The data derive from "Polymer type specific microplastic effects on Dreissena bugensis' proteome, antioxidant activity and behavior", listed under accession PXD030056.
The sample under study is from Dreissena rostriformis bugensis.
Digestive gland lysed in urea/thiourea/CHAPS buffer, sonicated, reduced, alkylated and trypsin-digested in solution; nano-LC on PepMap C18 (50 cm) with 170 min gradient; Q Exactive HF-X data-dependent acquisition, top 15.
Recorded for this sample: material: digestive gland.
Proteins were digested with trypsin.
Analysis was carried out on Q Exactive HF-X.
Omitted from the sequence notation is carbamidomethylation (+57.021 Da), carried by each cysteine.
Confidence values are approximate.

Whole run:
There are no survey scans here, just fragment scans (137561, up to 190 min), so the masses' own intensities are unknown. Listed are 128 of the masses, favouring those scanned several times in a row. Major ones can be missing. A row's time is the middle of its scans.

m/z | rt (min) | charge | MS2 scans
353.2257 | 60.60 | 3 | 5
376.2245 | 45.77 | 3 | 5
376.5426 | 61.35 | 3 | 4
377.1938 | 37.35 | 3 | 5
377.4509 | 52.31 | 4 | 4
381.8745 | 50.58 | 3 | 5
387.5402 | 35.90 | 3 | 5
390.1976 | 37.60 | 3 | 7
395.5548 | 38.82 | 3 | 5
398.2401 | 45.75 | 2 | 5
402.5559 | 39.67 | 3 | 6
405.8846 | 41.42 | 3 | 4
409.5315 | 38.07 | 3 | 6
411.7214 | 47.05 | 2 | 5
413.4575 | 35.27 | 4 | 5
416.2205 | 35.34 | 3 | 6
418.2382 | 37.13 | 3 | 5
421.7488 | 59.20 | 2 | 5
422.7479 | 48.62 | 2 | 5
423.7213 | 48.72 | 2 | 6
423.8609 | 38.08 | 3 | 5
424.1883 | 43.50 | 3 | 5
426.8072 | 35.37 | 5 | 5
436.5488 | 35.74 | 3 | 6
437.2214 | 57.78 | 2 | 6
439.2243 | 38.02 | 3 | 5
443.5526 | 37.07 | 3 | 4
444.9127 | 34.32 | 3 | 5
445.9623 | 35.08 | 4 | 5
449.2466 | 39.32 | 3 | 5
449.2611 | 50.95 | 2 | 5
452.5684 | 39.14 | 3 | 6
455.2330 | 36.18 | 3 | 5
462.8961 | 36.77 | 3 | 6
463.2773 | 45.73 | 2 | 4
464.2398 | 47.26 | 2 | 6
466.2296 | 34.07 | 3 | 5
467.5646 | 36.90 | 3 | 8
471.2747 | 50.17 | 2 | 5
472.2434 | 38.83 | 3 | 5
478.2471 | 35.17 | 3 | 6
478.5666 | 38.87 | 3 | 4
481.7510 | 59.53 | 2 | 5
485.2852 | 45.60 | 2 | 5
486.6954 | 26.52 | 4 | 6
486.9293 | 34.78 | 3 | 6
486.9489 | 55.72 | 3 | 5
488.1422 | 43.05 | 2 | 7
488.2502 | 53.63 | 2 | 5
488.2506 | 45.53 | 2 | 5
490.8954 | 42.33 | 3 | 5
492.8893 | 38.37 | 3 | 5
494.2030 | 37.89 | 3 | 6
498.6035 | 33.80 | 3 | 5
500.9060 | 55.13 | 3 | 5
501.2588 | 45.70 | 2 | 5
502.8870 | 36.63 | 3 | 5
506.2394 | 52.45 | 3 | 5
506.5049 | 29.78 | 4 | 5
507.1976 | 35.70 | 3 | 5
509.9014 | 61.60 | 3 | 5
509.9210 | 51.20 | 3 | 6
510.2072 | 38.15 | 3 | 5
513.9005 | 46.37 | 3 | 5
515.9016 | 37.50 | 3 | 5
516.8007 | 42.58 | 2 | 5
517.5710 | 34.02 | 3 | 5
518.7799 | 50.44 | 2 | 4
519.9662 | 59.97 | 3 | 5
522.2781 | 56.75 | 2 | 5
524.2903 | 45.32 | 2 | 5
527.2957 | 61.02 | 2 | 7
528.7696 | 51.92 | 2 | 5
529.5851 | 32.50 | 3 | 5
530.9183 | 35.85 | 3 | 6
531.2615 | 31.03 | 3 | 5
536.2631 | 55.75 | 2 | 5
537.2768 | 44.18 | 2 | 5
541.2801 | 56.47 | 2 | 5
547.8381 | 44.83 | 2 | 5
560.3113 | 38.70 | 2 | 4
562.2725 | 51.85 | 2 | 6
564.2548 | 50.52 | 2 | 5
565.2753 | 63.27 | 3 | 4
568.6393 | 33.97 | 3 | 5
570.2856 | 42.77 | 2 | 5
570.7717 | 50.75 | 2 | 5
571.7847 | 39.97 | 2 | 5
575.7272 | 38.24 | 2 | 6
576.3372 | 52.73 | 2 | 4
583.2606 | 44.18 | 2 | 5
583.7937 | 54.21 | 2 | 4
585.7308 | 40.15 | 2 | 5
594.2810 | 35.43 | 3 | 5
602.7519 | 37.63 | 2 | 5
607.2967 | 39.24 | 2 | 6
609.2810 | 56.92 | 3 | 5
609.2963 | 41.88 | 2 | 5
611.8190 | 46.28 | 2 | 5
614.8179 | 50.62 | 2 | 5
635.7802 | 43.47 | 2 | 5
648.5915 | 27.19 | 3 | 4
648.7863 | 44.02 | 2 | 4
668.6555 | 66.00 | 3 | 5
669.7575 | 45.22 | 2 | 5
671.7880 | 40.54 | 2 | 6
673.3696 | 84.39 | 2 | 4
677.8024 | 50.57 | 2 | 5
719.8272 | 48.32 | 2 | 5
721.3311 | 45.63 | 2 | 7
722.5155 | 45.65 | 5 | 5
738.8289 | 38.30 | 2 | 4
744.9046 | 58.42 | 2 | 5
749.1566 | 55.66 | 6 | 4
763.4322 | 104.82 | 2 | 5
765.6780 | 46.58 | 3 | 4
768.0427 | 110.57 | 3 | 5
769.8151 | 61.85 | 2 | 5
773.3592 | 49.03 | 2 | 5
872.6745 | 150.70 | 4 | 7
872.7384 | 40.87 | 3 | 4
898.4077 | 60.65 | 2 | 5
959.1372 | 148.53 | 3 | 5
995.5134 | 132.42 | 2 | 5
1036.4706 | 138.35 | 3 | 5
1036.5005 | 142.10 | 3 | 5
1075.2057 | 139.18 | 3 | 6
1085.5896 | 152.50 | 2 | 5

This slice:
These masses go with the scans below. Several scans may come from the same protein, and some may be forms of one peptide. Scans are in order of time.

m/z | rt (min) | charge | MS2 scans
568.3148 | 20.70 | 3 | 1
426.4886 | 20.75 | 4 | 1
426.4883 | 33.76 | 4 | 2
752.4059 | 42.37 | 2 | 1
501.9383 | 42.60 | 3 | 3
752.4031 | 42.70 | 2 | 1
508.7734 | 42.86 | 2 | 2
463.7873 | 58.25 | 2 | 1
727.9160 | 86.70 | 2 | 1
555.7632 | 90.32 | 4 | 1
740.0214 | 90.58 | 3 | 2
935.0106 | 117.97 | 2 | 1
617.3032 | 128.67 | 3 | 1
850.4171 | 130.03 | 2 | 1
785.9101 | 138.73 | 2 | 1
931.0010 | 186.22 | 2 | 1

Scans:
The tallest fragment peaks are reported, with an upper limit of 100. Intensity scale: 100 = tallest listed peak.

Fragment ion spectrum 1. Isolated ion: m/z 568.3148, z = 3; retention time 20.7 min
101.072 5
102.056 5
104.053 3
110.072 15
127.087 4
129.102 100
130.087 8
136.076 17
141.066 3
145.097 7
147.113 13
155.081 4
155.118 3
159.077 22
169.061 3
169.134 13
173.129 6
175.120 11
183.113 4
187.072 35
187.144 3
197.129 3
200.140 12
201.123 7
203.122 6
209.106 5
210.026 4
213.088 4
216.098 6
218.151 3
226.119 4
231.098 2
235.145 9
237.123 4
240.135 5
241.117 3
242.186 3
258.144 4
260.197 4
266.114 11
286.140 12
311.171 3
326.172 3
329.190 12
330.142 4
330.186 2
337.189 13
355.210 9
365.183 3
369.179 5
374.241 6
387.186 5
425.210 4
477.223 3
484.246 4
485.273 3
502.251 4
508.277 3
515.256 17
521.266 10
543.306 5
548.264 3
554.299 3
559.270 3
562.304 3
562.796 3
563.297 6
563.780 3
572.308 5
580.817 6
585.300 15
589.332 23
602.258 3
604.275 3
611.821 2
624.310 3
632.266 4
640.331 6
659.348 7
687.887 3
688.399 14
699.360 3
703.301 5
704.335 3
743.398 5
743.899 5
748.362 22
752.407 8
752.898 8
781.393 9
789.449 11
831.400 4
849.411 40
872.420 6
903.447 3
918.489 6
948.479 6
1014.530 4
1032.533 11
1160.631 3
Putative peptide: AKETLKNETVSQNLK
Estimated probability: 99%
Competing matches: none in contention
Peak annotations:
147.113  y1
260.197  y2
374.241  y3
589.332  y5
688.399  y6
789.449  y7
918.489  y8
1032.533  y9
1160.631  y10
580.817  y10^2
687.887  y12^2
752.407  y13^2
200.140  b2
508.277  b9^2
129.102  y1-H2O
130.087  y1-NH3
242.186  y2-H2O
485.273  y4-NH3
572.308  y5-NH3
1014.530  y9-H2O
743.398  y13-H2O^2
743.899  y13-NH3^2
183.113  b2-NH3
311.171  b3-H2O
330.142  internal SQN
101.072  immonium Q
102.056  immonium E

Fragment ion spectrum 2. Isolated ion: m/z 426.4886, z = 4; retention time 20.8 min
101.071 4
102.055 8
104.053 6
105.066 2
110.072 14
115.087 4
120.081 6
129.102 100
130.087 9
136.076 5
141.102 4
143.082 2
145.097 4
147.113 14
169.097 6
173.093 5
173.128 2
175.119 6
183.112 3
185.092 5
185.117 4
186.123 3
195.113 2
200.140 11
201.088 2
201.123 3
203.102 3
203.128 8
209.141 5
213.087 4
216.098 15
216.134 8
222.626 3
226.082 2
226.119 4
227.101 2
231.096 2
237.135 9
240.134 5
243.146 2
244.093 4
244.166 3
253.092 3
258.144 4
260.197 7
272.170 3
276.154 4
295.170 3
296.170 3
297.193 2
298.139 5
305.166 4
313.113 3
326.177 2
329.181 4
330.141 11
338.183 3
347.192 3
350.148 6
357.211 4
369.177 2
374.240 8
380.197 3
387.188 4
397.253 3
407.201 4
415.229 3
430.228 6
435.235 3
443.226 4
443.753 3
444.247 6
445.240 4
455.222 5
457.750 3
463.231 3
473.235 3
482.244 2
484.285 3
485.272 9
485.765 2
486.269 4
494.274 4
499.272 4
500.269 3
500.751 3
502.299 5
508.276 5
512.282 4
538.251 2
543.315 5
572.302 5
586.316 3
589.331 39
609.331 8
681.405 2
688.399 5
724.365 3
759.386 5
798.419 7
Same neutral mass as scan 1, in a different charge state and at about the same time. Shared peaks include that scan's b2, b9^2, y1, y2, y3, y5 and y6.
Putative peptide: AKETLKNETVSQNLK
Estimated probability: 99%
Competing matches: none in contention
Peak annotations:
147.113  y1
260.197  y2
374.240  y3
502.299  y4
589.331  y5
295.170  y5^2
688.399  y6
200.140  b2
329.181  b3
430.228  b4
543.315  b5
457.750  b8^2
508.276  b9^2
129.102  y1-H2O
130.087  y1-NH3
357.211  y3-NH3
484.285  y4-H2O
485.272  y4-NH3
572.302  y5-NH3
183.112  b2-NH3
499.272  b9-H2O^2
330.141  internal SQN
443.226  internal SQNL
473.235  internal KNET
101.071  immonium Q
102.055  immonium E

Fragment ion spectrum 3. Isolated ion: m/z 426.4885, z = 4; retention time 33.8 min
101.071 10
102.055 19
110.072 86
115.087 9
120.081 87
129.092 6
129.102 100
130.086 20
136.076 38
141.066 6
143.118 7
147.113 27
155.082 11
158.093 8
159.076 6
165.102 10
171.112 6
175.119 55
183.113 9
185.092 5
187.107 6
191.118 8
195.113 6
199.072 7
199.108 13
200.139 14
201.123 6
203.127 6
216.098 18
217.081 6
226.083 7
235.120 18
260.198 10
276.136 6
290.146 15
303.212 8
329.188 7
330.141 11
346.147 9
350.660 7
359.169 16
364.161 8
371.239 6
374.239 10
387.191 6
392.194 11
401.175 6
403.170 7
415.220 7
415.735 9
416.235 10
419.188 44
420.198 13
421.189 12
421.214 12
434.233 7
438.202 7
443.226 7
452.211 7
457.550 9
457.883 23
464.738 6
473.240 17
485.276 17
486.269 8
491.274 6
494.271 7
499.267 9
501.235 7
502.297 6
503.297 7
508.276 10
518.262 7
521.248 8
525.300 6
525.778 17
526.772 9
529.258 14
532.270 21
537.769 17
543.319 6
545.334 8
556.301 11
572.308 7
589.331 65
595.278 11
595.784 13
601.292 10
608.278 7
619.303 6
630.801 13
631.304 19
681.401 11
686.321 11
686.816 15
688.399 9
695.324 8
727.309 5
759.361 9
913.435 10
Same precursor as scan 2, but 13 min later. Shared peaks include scan 2's b5, b9^2, y1, y2, y3, y4, y5 and y6.
Putative peptide: AKETLKNETVSQNLK
Estimated probability: 99%
Competing matches: none in contention
Peak annotations:
147.113  y1
260.198  y2
374.239  y3
502.297  y4
589.331  y5
688.399  y6
200.139  b2
543.319  b5
508.276  b9^2
129.102  y1-H2O
130.086  y1-NH3
485.276  y4-NH3
572.308  y5-NH3
183.113  b2-NH3
525.300  b5-H2O
499.267  b9-H2O^2
101.071  immonium Q
102.055  immonium E

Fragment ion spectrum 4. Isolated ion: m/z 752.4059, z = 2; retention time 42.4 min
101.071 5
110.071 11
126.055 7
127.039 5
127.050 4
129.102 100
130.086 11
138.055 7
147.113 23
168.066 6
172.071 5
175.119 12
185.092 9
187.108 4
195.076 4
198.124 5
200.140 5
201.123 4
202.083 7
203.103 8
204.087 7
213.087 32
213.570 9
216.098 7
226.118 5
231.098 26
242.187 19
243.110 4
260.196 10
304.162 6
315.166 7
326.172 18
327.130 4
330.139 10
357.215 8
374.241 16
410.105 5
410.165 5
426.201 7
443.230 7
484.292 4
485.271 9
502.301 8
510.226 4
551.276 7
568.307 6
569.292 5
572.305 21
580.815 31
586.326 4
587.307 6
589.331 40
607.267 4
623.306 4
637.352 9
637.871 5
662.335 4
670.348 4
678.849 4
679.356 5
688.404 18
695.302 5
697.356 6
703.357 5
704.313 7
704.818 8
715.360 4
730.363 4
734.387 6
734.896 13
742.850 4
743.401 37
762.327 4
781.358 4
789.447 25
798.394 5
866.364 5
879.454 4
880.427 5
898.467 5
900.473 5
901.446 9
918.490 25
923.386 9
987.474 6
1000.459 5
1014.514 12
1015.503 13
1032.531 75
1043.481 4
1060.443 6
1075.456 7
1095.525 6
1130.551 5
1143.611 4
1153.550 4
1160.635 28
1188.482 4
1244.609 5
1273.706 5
Against scan 1, the neutral mass is about 199.13 Da lighter. Shared peaks include that scan's y3, y5, y6, y7, y8, y9, y10 and y10^2.
Putative peptide: ETLKNETVSQNLK
Estimated probability: 99%
Competing matches: none in contention
Peak annotations:
147.113  y1
260.196  y2
374.241  y3
502.301  y4
589.331  y5
688.404  y6
789.447  y7
918.490  y8
1032.531  y9
1160.635  y10
580.815  y10^2
1273.706  y11
637.352  y11^2
231.098  b2
586.326  b5
715.360  b6
1130.551  b10
1244.609  b11
679.356  b12^2
129.102  y1-H2O
130.086  y1-NH3
242.187  y2-H2O
357.215  y3-NH3
485.271  y4-NH3
572.305  y5-NH3
900.473  y8-H2O
901.446  y8-NH3
1014.514  y9-H2O
1015.503  y9-NH3
1143.611  y10-NH3
213.087  b2-H2O
326.172  b3-H2O
568.307  b5-H2O
569.292  b5-NH3
697.356  b6-H2O
798.394  b7-H2O
898.467  b8-NH3
670.348  b12-H2O^2
203.103  a2
743.401  parent-H2O^2
187.108  internal VS
201.123  internal TV
216.098  internal SQ
243.110  internal QN
315.166  internal VSQ
330.139  internal SQN
101.071  immonium Q

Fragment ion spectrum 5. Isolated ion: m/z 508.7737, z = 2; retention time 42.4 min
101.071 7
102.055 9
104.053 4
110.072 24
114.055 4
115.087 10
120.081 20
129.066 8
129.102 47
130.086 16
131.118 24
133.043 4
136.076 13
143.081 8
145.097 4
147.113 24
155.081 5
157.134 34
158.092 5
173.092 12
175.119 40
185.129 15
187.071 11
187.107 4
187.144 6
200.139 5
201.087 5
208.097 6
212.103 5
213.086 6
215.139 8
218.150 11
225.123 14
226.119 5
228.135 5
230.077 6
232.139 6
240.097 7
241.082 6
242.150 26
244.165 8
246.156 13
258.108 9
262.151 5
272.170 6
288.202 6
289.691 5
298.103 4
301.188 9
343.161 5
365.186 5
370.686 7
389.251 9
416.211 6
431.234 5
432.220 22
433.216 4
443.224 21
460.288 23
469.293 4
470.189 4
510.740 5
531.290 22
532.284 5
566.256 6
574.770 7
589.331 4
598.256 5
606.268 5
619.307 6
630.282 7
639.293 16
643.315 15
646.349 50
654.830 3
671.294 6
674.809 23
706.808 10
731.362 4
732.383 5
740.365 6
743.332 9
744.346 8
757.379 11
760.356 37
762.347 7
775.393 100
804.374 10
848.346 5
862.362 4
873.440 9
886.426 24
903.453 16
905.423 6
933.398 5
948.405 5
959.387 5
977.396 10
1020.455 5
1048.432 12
Putative peptide: IQEGEATLR
Estimated probability: 99%
Competing matches: none in contention
Peak annotations:
175.119  y1
288.202  y2
389.251  y3
460.288  y4
589.331  y5
646.349  y6
775.393  y7
903.453  y8
242.150  b2
158.092  y1-NH3
757.379  y7-H2O
886.426  y8-NH3
443.224  y8-H2O^2
225.123  b2-NH3
240.097  internal GEA-H2O
258.108  internal GEA
101.071  immonium Q
102.055  immonium E

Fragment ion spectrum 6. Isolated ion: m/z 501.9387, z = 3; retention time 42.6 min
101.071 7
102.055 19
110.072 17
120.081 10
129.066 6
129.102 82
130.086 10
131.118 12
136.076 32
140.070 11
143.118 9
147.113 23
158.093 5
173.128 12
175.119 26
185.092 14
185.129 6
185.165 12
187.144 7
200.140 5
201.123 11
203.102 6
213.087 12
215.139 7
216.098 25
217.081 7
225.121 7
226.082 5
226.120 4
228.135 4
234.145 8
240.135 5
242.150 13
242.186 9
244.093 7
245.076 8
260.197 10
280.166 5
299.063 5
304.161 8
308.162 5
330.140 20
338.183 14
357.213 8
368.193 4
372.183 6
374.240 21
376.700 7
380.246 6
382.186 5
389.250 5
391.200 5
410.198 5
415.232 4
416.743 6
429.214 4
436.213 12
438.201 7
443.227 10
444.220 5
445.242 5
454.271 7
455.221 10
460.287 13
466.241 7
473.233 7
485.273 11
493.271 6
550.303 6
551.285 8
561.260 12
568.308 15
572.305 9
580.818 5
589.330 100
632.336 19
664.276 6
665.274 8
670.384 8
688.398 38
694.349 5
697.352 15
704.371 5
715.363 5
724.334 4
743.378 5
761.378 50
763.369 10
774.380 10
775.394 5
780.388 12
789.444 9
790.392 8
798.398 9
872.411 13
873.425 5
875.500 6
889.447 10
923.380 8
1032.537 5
The same neutral mass as scan 4, at another charge and at about the same time. The peaks in common include scan 4's y1, y2, y3, y5, y6, y7, y9 and y10^2.
Putative peptide: ETLKNETVSQNLK
Estimated probability: 99%
Competing matches: none in contention
Peak annotations:
147.113  y1
260.197  y2
374.240  y3
589.330  y5
688.398  y6
789.444  y7
1032.537  y9
580.818  y10^2
715.363  b6
129.102  y1-H2O
130.086  y1-NH3
242.186  y2-H2O
357.213  y3-NH3
485.273  y4-NH3
572.305  y5-NH3
670.384  y6-H2O
213.087  b2-H2O
568.308  b5-H2O
697.352  b6-H2O
798.398  b7-H2O
102.055  a1
203.102  a2
330.140  internal SQN
443.227  internal SQNL
473.233  internal KNET
101.071  immonium Q

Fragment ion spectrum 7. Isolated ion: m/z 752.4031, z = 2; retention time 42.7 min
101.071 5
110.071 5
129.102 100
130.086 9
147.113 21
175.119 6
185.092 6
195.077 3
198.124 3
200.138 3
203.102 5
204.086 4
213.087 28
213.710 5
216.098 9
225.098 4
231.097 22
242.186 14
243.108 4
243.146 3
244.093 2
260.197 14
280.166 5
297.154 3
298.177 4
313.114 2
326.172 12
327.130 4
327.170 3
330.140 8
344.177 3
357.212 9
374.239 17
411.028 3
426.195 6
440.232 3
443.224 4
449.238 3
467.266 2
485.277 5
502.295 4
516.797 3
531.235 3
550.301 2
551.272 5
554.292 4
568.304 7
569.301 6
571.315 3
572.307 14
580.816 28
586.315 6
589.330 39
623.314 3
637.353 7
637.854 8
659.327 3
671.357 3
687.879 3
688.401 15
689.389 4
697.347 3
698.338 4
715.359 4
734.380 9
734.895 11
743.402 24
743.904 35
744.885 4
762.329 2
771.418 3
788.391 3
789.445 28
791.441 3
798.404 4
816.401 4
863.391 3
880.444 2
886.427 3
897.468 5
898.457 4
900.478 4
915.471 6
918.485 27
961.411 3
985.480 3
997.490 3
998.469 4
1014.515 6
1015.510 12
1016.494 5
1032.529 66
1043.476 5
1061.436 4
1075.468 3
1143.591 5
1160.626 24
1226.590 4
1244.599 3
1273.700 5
The same neutral mass as scan 6, in a different charge state and at about the same time. Recurring here: that scan's y1, y2, y3, y5, y6, y7, y9 and y10^2.
Putative peptide: ETLKNETVSQNLK
Estimated probability: 99%
Competing matches: none in contention
Peak annotations:
147.113  y1
260.197  y2
374.239  y3
502.295  y4
589.330  y5
688.401  y6
789.445  y7
918.485  y8
1032.529  y9
1160.626  y10
580.816  y10^2
1273.700  y11
637.353  y11^2
687.879  y12^2
231.097  b2
344.177  b3
586.315  b5
715.359  b6
816.401  b7
915.471  b8
1244.599  b11
129.102  y1-H2O
130.086  y1-NH3
242.186  y2-H2O
357.212  y3-NH3
485.277  y4-NH3
571.315  y5-H2O
572.307  y5-NH3
900.478  y8-H2O
1014.515  y9-H2O
1015.510  y9-NH3
1143.591  y10-NH3
213.087  b2-H2O
326.172  b3-H2O
568.304  b5-H2O
569.301  b5-NH3
697.347  b6-H2O
698.338  b6-NH3
798.404  b7-H2O
897.468  b8-H2O
898.457  b8-NH3
449.238  b8-H2O^2
985.480  b9-NH3
1226.590  b11-H2O
203.102  a2
743.402  parent-H2O^2
216.098  internal SQ
243.108  internal QN
243.146  internal KN
244.093  internal NE
330.140  internal SQN
443.224  internal SQNL
101.071  immonium Q
637.854  y11^2 13C
743.904  parent-H2O^2 13C

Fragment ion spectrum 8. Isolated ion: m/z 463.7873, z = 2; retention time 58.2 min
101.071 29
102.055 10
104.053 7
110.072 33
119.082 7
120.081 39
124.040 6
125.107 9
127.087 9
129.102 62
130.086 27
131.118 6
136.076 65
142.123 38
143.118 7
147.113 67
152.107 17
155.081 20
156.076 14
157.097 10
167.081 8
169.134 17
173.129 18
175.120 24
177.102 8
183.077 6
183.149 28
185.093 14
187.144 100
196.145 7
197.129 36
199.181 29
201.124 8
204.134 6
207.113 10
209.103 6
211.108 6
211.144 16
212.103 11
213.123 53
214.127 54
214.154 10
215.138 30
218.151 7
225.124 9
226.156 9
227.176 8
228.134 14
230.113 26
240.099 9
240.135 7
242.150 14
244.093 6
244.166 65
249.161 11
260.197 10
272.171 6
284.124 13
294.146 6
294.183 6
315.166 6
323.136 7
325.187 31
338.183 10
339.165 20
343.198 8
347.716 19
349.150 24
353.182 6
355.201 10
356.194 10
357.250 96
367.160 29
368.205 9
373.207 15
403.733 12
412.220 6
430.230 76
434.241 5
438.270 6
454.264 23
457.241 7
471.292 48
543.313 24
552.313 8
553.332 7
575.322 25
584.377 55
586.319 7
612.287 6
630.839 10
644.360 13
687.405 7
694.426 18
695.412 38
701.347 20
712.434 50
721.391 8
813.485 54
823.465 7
Putative peptide: QLTLNIPK
Estimated probability: 90%
Competing matches: none in contention
Peak annotations:
147.113  y1
244.166  y2
357.250  y3
471.292  y4
584.377  y5
242.150  b2
343.198  b3
129.102  y1-H2O
130.086  y1-NH3
226.156  y2-H2O
454.264  y4-NH3
225.124  b2-NH3
325.187  b3-H2O
438.270  b4-H2O
552.313  b5-H2O
101.071  a1
214.154  a2

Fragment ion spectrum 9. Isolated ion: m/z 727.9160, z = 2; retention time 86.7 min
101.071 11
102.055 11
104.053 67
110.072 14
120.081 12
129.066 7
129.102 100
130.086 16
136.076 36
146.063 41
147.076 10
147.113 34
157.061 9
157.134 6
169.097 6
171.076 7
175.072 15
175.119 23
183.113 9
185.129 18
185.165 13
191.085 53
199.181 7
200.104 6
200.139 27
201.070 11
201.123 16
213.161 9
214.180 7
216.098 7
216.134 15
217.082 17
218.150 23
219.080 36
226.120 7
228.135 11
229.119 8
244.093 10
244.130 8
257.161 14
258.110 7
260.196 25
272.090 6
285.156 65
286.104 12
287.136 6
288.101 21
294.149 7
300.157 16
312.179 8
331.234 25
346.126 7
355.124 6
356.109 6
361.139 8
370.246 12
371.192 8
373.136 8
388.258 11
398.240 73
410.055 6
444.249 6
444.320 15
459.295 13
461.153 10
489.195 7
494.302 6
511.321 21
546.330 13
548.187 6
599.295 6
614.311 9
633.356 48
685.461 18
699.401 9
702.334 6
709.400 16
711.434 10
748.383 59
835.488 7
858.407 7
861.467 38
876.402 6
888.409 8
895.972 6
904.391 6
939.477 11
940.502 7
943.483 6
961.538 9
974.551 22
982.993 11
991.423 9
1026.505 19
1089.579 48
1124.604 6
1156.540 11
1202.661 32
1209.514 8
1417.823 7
Putative peptide: KYQSIIVEYIAK
Estimated probability: 90%
Competing matches: none in contention
Peak annotations:
147.113  y1
218.150  y2
331.234  y3
494.302  y4
835.488  y7
961.538  b8
1124.604  b9
129.102  y1-H2O
130.086  y1-NH3
200.139  y2-H2O
201.123  y2-NH3
101.071  immonium Q
102.055  immonium E
136.076  immonium Y
Probable second peptide in the scan: MSSSEEDSKIDLLDSSAQLK/3 at m/z 728.35, with b2 219.080, y2 260.196, y3 388.258, y4 459.295, y6 633.356, y7 748.383, y8 861.467, y9 974.551, y10 1089.579, y11 1202.661

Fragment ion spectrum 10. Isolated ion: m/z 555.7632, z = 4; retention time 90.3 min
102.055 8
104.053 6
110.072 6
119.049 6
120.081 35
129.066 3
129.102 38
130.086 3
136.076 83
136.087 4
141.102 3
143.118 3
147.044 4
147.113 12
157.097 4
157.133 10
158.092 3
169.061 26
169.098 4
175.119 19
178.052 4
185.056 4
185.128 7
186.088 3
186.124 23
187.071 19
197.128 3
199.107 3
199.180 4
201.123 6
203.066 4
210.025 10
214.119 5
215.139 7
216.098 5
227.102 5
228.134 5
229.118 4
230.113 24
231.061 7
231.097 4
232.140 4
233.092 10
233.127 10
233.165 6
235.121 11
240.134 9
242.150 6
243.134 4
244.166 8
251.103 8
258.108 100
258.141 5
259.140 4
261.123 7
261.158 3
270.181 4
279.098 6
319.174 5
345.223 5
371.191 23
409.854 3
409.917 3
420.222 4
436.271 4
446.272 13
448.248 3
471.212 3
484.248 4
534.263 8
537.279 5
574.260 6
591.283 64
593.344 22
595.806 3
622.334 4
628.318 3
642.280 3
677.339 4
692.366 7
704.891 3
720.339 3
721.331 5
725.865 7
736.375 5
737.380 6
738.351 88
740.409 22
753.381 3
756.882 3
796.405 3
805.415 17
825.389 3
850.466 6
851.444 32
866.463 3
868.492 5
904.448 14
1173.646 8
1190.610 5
Putative peptide: YDDTNPEKEEEKFFTGIR with an M+2 precursor
Estimated probability: 95%
Competing matches: none in contention
Peak annotations:
175.119  y1
345.223  y3
446.272  y4
593.344  y5
740.409  y6
628.318  y10^2
692.366  y11^2
756.882  y12^2
805.415  y13^2
537.279  y13^3
279.098  b2
158.092  y1-NH3
796.405  y13-H2O^2
904.448  y15-NH3^2
251.103  a2
102.055  immonium E
120.081  immonium F
136.076  immonium Y

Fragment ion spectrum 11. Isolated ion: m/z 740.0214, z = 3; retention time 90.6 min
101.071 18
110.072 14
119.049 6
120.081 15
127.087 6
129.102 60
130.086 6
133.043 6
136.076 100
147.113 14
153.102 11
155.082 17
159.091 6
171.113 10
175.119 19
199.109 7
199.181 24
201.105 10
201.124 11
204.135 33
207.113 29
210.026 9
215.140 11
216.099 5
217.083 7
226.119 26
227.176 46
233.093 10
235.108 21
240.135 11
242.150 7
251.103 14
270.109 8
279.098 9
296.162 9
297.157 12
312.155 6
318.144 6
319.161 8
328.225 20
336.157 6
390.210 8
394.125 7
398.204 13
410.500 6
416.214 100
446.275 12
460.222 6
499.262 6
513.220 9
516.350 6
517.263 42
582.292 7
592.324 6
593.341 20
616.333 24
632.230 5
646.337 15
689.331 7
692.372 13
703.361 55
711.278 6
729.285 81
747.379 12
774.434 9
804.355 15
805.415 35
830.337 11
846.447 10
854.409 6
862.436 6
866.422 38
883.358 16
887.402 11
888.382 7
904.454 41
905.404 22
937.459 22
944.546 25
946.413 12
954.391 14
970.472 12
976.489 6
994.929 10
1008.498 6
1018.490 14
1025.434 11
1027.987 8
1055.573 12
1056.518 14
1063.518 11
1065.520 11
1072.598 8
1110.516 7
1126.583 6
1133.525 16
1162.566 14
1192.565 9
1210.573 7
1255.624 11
Putative peptide: YDDTNPEKEEEKFFTGIR
Estimated probability: 90%
Competing matches: none in contention
Peak annotations:
175.119  y1
446.275  y4
593.341  y5
1126.583  y9
1255.624  y10
692.372  y11^2
805.415  y13^2
862.436  y14^2
970.472  y16^2
1027.987  y17^2
279.098  b2
394.125  b3
904.454  y15-NH3^2
804.355  b13-H2O^2
251.103  a2
120.081  immonium F
136.076  immonium Y

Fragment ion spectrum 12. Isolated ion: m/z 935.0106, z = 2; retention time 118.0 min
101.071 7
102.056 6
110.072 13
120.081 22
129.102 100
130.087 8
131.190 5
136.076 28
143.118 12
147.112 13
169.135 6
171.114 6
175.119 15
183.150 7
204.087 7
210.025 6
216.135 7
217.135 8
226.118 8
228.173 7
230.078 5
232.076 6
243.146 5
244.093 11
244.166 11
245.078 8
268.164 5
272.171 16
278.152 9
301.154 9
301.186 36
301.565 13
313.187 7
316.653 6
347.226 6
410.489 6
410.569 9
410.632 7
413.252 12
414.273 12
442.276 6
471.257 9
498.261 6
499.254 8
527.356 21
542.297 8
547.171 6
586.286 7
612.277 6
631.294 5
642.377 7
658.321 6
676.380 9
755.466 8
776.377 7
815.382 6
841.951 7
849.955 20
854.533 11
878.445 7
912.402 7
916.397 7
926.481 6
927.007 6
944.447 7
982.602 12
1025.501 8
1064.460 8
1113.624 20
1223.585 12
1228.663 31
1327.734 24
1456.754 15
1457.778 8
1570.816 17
Putative peptide: AVKNEVDMQVLDLLGPK
Estimated probability: 99%
Competing matches: none in contention
Peak annotations:
147.112  y1
244.166  y2
301.186  y3
414.273  y4
527.356  y5
642.377  y6
755.466  y7
854.533  y8
982.602  y9
1113.624  y10
1228.663  y11
1327.734  y12
1456.754  y13
1570.816  y14
849.955  y15^2
171.114  b2
413.252  b4
542.297  b5
129.102  y1-H2O
130.087  y1-NH3
143.118  a2
926.481  parent-NH3^2
268.164  internal LGP
471.257  internal VKNE
101.071  immonium Q
102.056  immonium E

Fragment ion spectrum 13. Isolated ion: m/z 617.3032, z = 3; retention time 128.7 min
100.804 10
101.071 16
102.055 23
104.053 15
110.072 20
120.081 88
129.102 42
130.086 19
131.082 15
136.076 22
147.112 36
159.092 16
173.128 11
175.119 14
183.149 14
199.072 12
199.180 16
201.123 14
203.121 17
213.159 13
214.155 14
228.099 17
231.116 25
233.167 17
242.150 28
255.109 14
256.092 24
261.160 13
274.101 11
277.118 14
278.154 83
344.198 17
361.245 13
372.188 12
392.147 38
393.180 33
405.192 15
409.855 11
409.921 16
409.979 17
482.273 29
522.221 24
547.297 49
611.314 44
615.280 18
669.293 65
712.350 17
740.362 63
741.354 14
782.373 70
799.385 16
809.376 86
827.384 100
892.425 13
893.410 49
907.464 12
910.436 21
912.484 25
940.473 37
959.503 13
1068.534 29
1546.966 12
Putative peptide: DRPIEESLQLFEDMK
Estimated probability: 99%
Competing matches: none in contention
Peak annotations:
147.112  y1
278.154  y2
393.180  y3
522.221  y4
669.293  y5
782.373  y6
910.436  y7
741.354  y12^2
482.273  b4
611.314  b5
740.362  b6
827.384  b7
940.473  b8
1068.534  b9
129.102  y1-H2O
130.086  y1-NH3
892.425  y7-H2O
893.410  y7-NH3
255.109  b2-NH3
809.376  b7-H2O
405.192  b7-H2O^2
912.484  a8
173.128  internal SL-CO
201.123  internal SL
214.155  internal LQ-CO
242.150  internal LQ
261.160  internal LF
277.118  internal FE
392.147  internal FED
101.071  immonium Q
102.055  immonium E
104.053  immonium M
120.081  immonium F

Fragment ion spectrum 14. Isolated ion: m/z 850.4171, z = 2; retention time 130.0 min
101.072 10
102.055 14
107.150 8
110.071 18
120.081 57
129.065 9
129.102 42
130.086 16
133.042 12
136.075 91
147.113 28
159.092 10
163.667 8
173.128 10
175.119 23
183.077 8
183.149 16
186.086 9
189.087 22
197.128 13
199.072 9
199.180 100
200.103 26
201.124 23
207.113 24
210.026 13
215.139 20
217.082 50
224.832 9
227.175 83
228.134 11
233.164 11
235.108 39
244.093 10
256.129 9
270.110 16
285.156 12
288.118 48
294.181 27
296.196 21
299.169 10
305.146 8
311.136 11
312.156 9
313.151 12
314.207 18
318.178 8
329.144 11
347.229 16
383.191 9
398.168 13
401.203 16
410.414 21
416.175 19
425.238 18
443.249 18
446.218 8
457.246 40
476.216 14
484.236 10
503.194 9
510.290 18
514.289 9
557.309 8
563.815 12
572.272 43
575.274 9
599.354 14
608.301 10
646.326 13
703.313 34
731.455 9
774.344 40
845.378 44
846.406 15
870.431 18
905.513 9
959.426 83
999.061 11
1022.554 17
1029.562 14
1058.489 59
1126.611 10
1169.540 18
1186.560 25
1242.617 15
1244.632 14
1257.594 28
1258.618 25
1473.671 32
Putative peptide: LLSEAQVNAAMDYFK
Estimated probability: 99%
Competing matches: none in contention
Peak annotations:
147.113  y1
294.181  y2
457.246  y3
572.272  y4
703.313  y5
774.344  y6
845.378  y7
959.426  y8
1058.489  y9
1186.560  y10
1257.594  y11
1473.671  y13
227.175  b2
314.207  b3
443.249  b4
514.289  b5
129.102  y1-H2O
130.086  y1-NH3
1169.540  y10-NH3
296.196  b3-H2O
425.238  b4-H2O
199.180  a2
173.128  internal LS-CO
186.086  internal NA
189.087  internal SE-CO
199.072  internal SE-H2O
200.103  internal AQ
201.124  internal LS
217.082  internal SE
228.134  internal QV
270.110  internal SEA-H2O
285.156  internal VNA
288.118  internal SEA
299.169  internal AQV
311.136  internal EAQ-H2O
329.144  internal EAQ
401.203  internal LSEA
416.175  internal SEAQ
101.072  immonium Q
102.055  immonium E
120.081  immonium F
136.075  immonium Y

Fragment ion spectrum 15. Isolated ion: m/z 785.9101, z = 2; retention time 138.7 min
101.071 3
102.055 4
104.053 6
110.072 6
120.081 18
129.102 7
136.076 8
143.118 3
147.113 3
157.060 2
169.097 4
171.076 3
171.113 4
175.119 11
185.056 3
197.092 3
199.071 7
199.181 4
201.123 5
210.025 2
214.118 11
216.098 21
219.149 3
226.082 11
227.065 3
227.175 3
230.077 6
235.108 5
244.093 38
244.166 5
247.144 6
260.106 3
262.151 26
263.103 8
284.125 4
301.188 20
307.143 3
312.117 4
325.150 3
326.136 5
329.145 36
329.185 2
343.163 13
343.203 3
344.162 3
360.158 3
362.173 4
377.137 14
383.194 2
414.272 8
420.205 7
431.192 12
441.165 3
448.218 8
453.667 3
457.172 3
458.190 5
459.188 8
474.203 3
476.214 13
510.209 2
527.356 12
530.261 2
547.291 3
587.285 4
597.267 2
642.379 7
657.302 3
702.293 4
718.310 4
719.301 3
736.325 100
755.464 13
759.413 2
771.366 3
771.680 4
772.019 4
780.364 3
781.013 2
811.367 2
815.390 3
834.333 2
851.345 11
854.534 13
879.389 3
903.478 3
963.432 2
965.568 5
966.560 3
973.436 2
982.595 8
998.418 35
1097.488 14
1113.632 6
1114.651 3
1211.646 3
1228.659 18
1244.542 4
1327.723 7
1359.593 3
Compared with scan 12, the neutral mass is about 298.20 Da lighter. Shared peaks include scan 12's y5, y6, y7, y8, y9, y10, y11 and y12. Moved by the same mass: scan 12's b5 to 244.093 (b2 here).
Putative peptide: NEVDMQVLDLLGPK
Estimated probability: 99%
Competing matches: none in contention
Peak annotations:
147.113  y1
244.166  y2
301.188  y3
414.272  y4
527.356  y5
642.379  y6
755.464  y7
854.534  y8
982.595  y9
1113.632  y10
1228.659  y11
1327.723  y12
244.093  b2
343.163  b3
458.190  b4
129.102  y1-H2O
965.568  y9-NH3
1211.646  y11-NH3
226.082  b2-H2O
227.065  b2-NH3
325.150  b3-H2O
326.136  b3-NH3
441.165  b4-NH3
216.098  a2
474.203  internal VDMQ
101.071  immonium Q
102.055  immonium E
104.053  immonium M

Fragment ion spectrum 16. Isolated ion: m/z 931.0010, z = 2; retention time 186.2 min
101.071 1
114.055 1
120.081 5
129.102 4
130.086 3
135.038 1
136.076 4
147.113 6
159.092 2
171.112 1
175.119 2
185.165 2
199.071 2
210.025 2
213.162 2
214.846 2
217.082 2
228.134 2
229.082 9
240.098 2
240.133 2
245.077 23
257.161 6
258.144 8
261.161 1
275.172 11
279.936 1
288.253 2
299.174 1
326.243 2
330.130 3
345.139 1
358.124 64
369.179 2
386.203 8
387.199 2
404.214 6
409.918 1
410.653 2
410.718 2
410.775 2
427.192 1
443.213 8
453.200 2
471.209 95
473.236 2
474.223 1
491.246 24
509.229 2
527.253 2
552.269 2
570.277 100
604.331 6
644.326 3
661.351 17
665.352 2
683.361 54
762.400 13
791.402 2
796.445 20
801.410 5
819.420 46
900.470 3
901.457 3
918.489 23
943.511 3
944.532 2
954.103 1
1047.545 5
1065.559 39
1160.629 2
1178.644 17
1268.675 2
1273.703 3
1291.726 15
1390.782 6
Putative peptide: [+42.0106]-ADELVLLFVGTGLSEQK
Estimated probability: 99%
Competing matches: none in contention
Peak annotations:
147.113  y1
275.172  y2
404.214  y3
491.246  y4
604.331  y5
661.351  y6
762.400  y7
819.420  y8
918.489  y9
1065.559  y10
1178.644  y11
1291.726  y12
1390.782  y13
114.055  b1
229.082  b2
358.124  b3
471.209  b4
570.277  b5
683.361  b6
796.445  b7
943.511  b8
129.102  y1-H2O
130.086  y1-NH3
257.161  y2-H2O
258.144  y2-NH3
386.203  y3-H2O
473.236  y4-H2O
474.223  y4-NH3
644.326  y6-NH3
801.410  y8-H2O
901.457  y9-NH3
1047.545  y10-H2O
1160.629  y11-H2O
453.200  b4-H2O
552.269  b5-H2O
665.352  b6-H2O
330.130  a3
443.213  a4
171.112  internal GL
185.165  internal LV-CO
199.071  internal SE-H2O
213.162  internal LV
217.082  internal SE
245.077  internal DE
261.161  internal LF
326.243  internal LVL
345.139  internal SEQ
101.071  immonium Q
120.081  immonium F

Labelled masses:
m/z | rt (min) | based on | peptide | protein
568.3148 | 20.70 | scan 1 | AKETLKNETVSQNLK | Probable glutamine--tRNA ligase (A0A9D4GSU7)
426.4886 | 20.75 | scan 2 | AKETLKNETVSQNLK | Probable glutamine--tRNA ligase (A0A9D4GSU7)
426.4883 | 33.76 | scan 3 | AKETLKNETVSQNLK | Probable glutamine--tRNA ligase (A0A9D4GSU7)
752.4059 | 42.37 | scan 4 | ETLKNETVSQNLK | Probable glutamine--tRNA ligase (A0A9D4GSU7)
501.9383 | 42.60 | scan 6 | ETLKNETVSQNLK | Probable glutamine--tRNA ligase (A0A9D4GSU7)
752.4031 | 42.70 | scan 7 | ETLKNETVSQNLK | Probable glutamine--tRNA ligase (A0A9D4GSU7)
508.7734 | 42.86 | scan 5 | IQEGEATLR | Probable glutamine--tRNA ligase (A0A9D4GSU7)
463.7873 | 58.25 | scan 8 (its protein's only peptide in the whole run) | QLTLNIPK | Uncharacterized protein (A0A9D4JJP3) (rests on one peptide)
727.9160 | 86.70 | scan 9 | KYQSIIVEYIAK | Probable glutamine--tRNA ligase (A0A9D4GSU7)
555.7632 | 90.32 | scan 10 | YDDTNPEKEEEKFFTGIR with an M+2 precursor | Probable glutamine--tRNA ligase (A0A9D4GSU7)
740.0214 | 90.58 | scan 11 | YDDTNPEKEEEKFFTGIR | Probable glutamine--tRNA ligase (A0A9D4GSU7)
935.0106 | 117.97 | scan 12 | AVKNEVDMQVLDLLGPK | Probable glutamine--tRNA ligase (A0A9D4GSU7)
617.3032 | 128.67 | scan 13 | DRPIEESLQLFEDMK | Probable glutamine--tRNA ligase (A0A9D4GSU7)
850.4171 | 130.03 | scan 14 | LLSEAQVNAAMDYFK | Probable glutamine--tRNA ligase (A0A9D4GSU7)
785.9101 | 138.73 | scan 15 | NEVDMQVLDLLGPK | Probable glutamine--tRNA ligase (A0A9D4GSU7)
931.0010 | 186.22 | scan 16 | [+42.0106]-ADELVLLFVGTGLSEQK | Probable glutamine--tRNA ligase (A0A9D4GSU7)

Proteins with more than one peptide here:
- Scans 1, 2, 3, 4, 5, 6, 7, 9, 10, 11, 12, 13, 14, 15 and 16: 10 peptides of Probable glutamine--tRNA ligase (DPMN_121065, A0A9D4GSU7, Dreissena polymorpha). These scans cover residues 2-33, 67-78, 81-95, 164-180, 309-326, 384-398 and 402-410 of its 782 residues.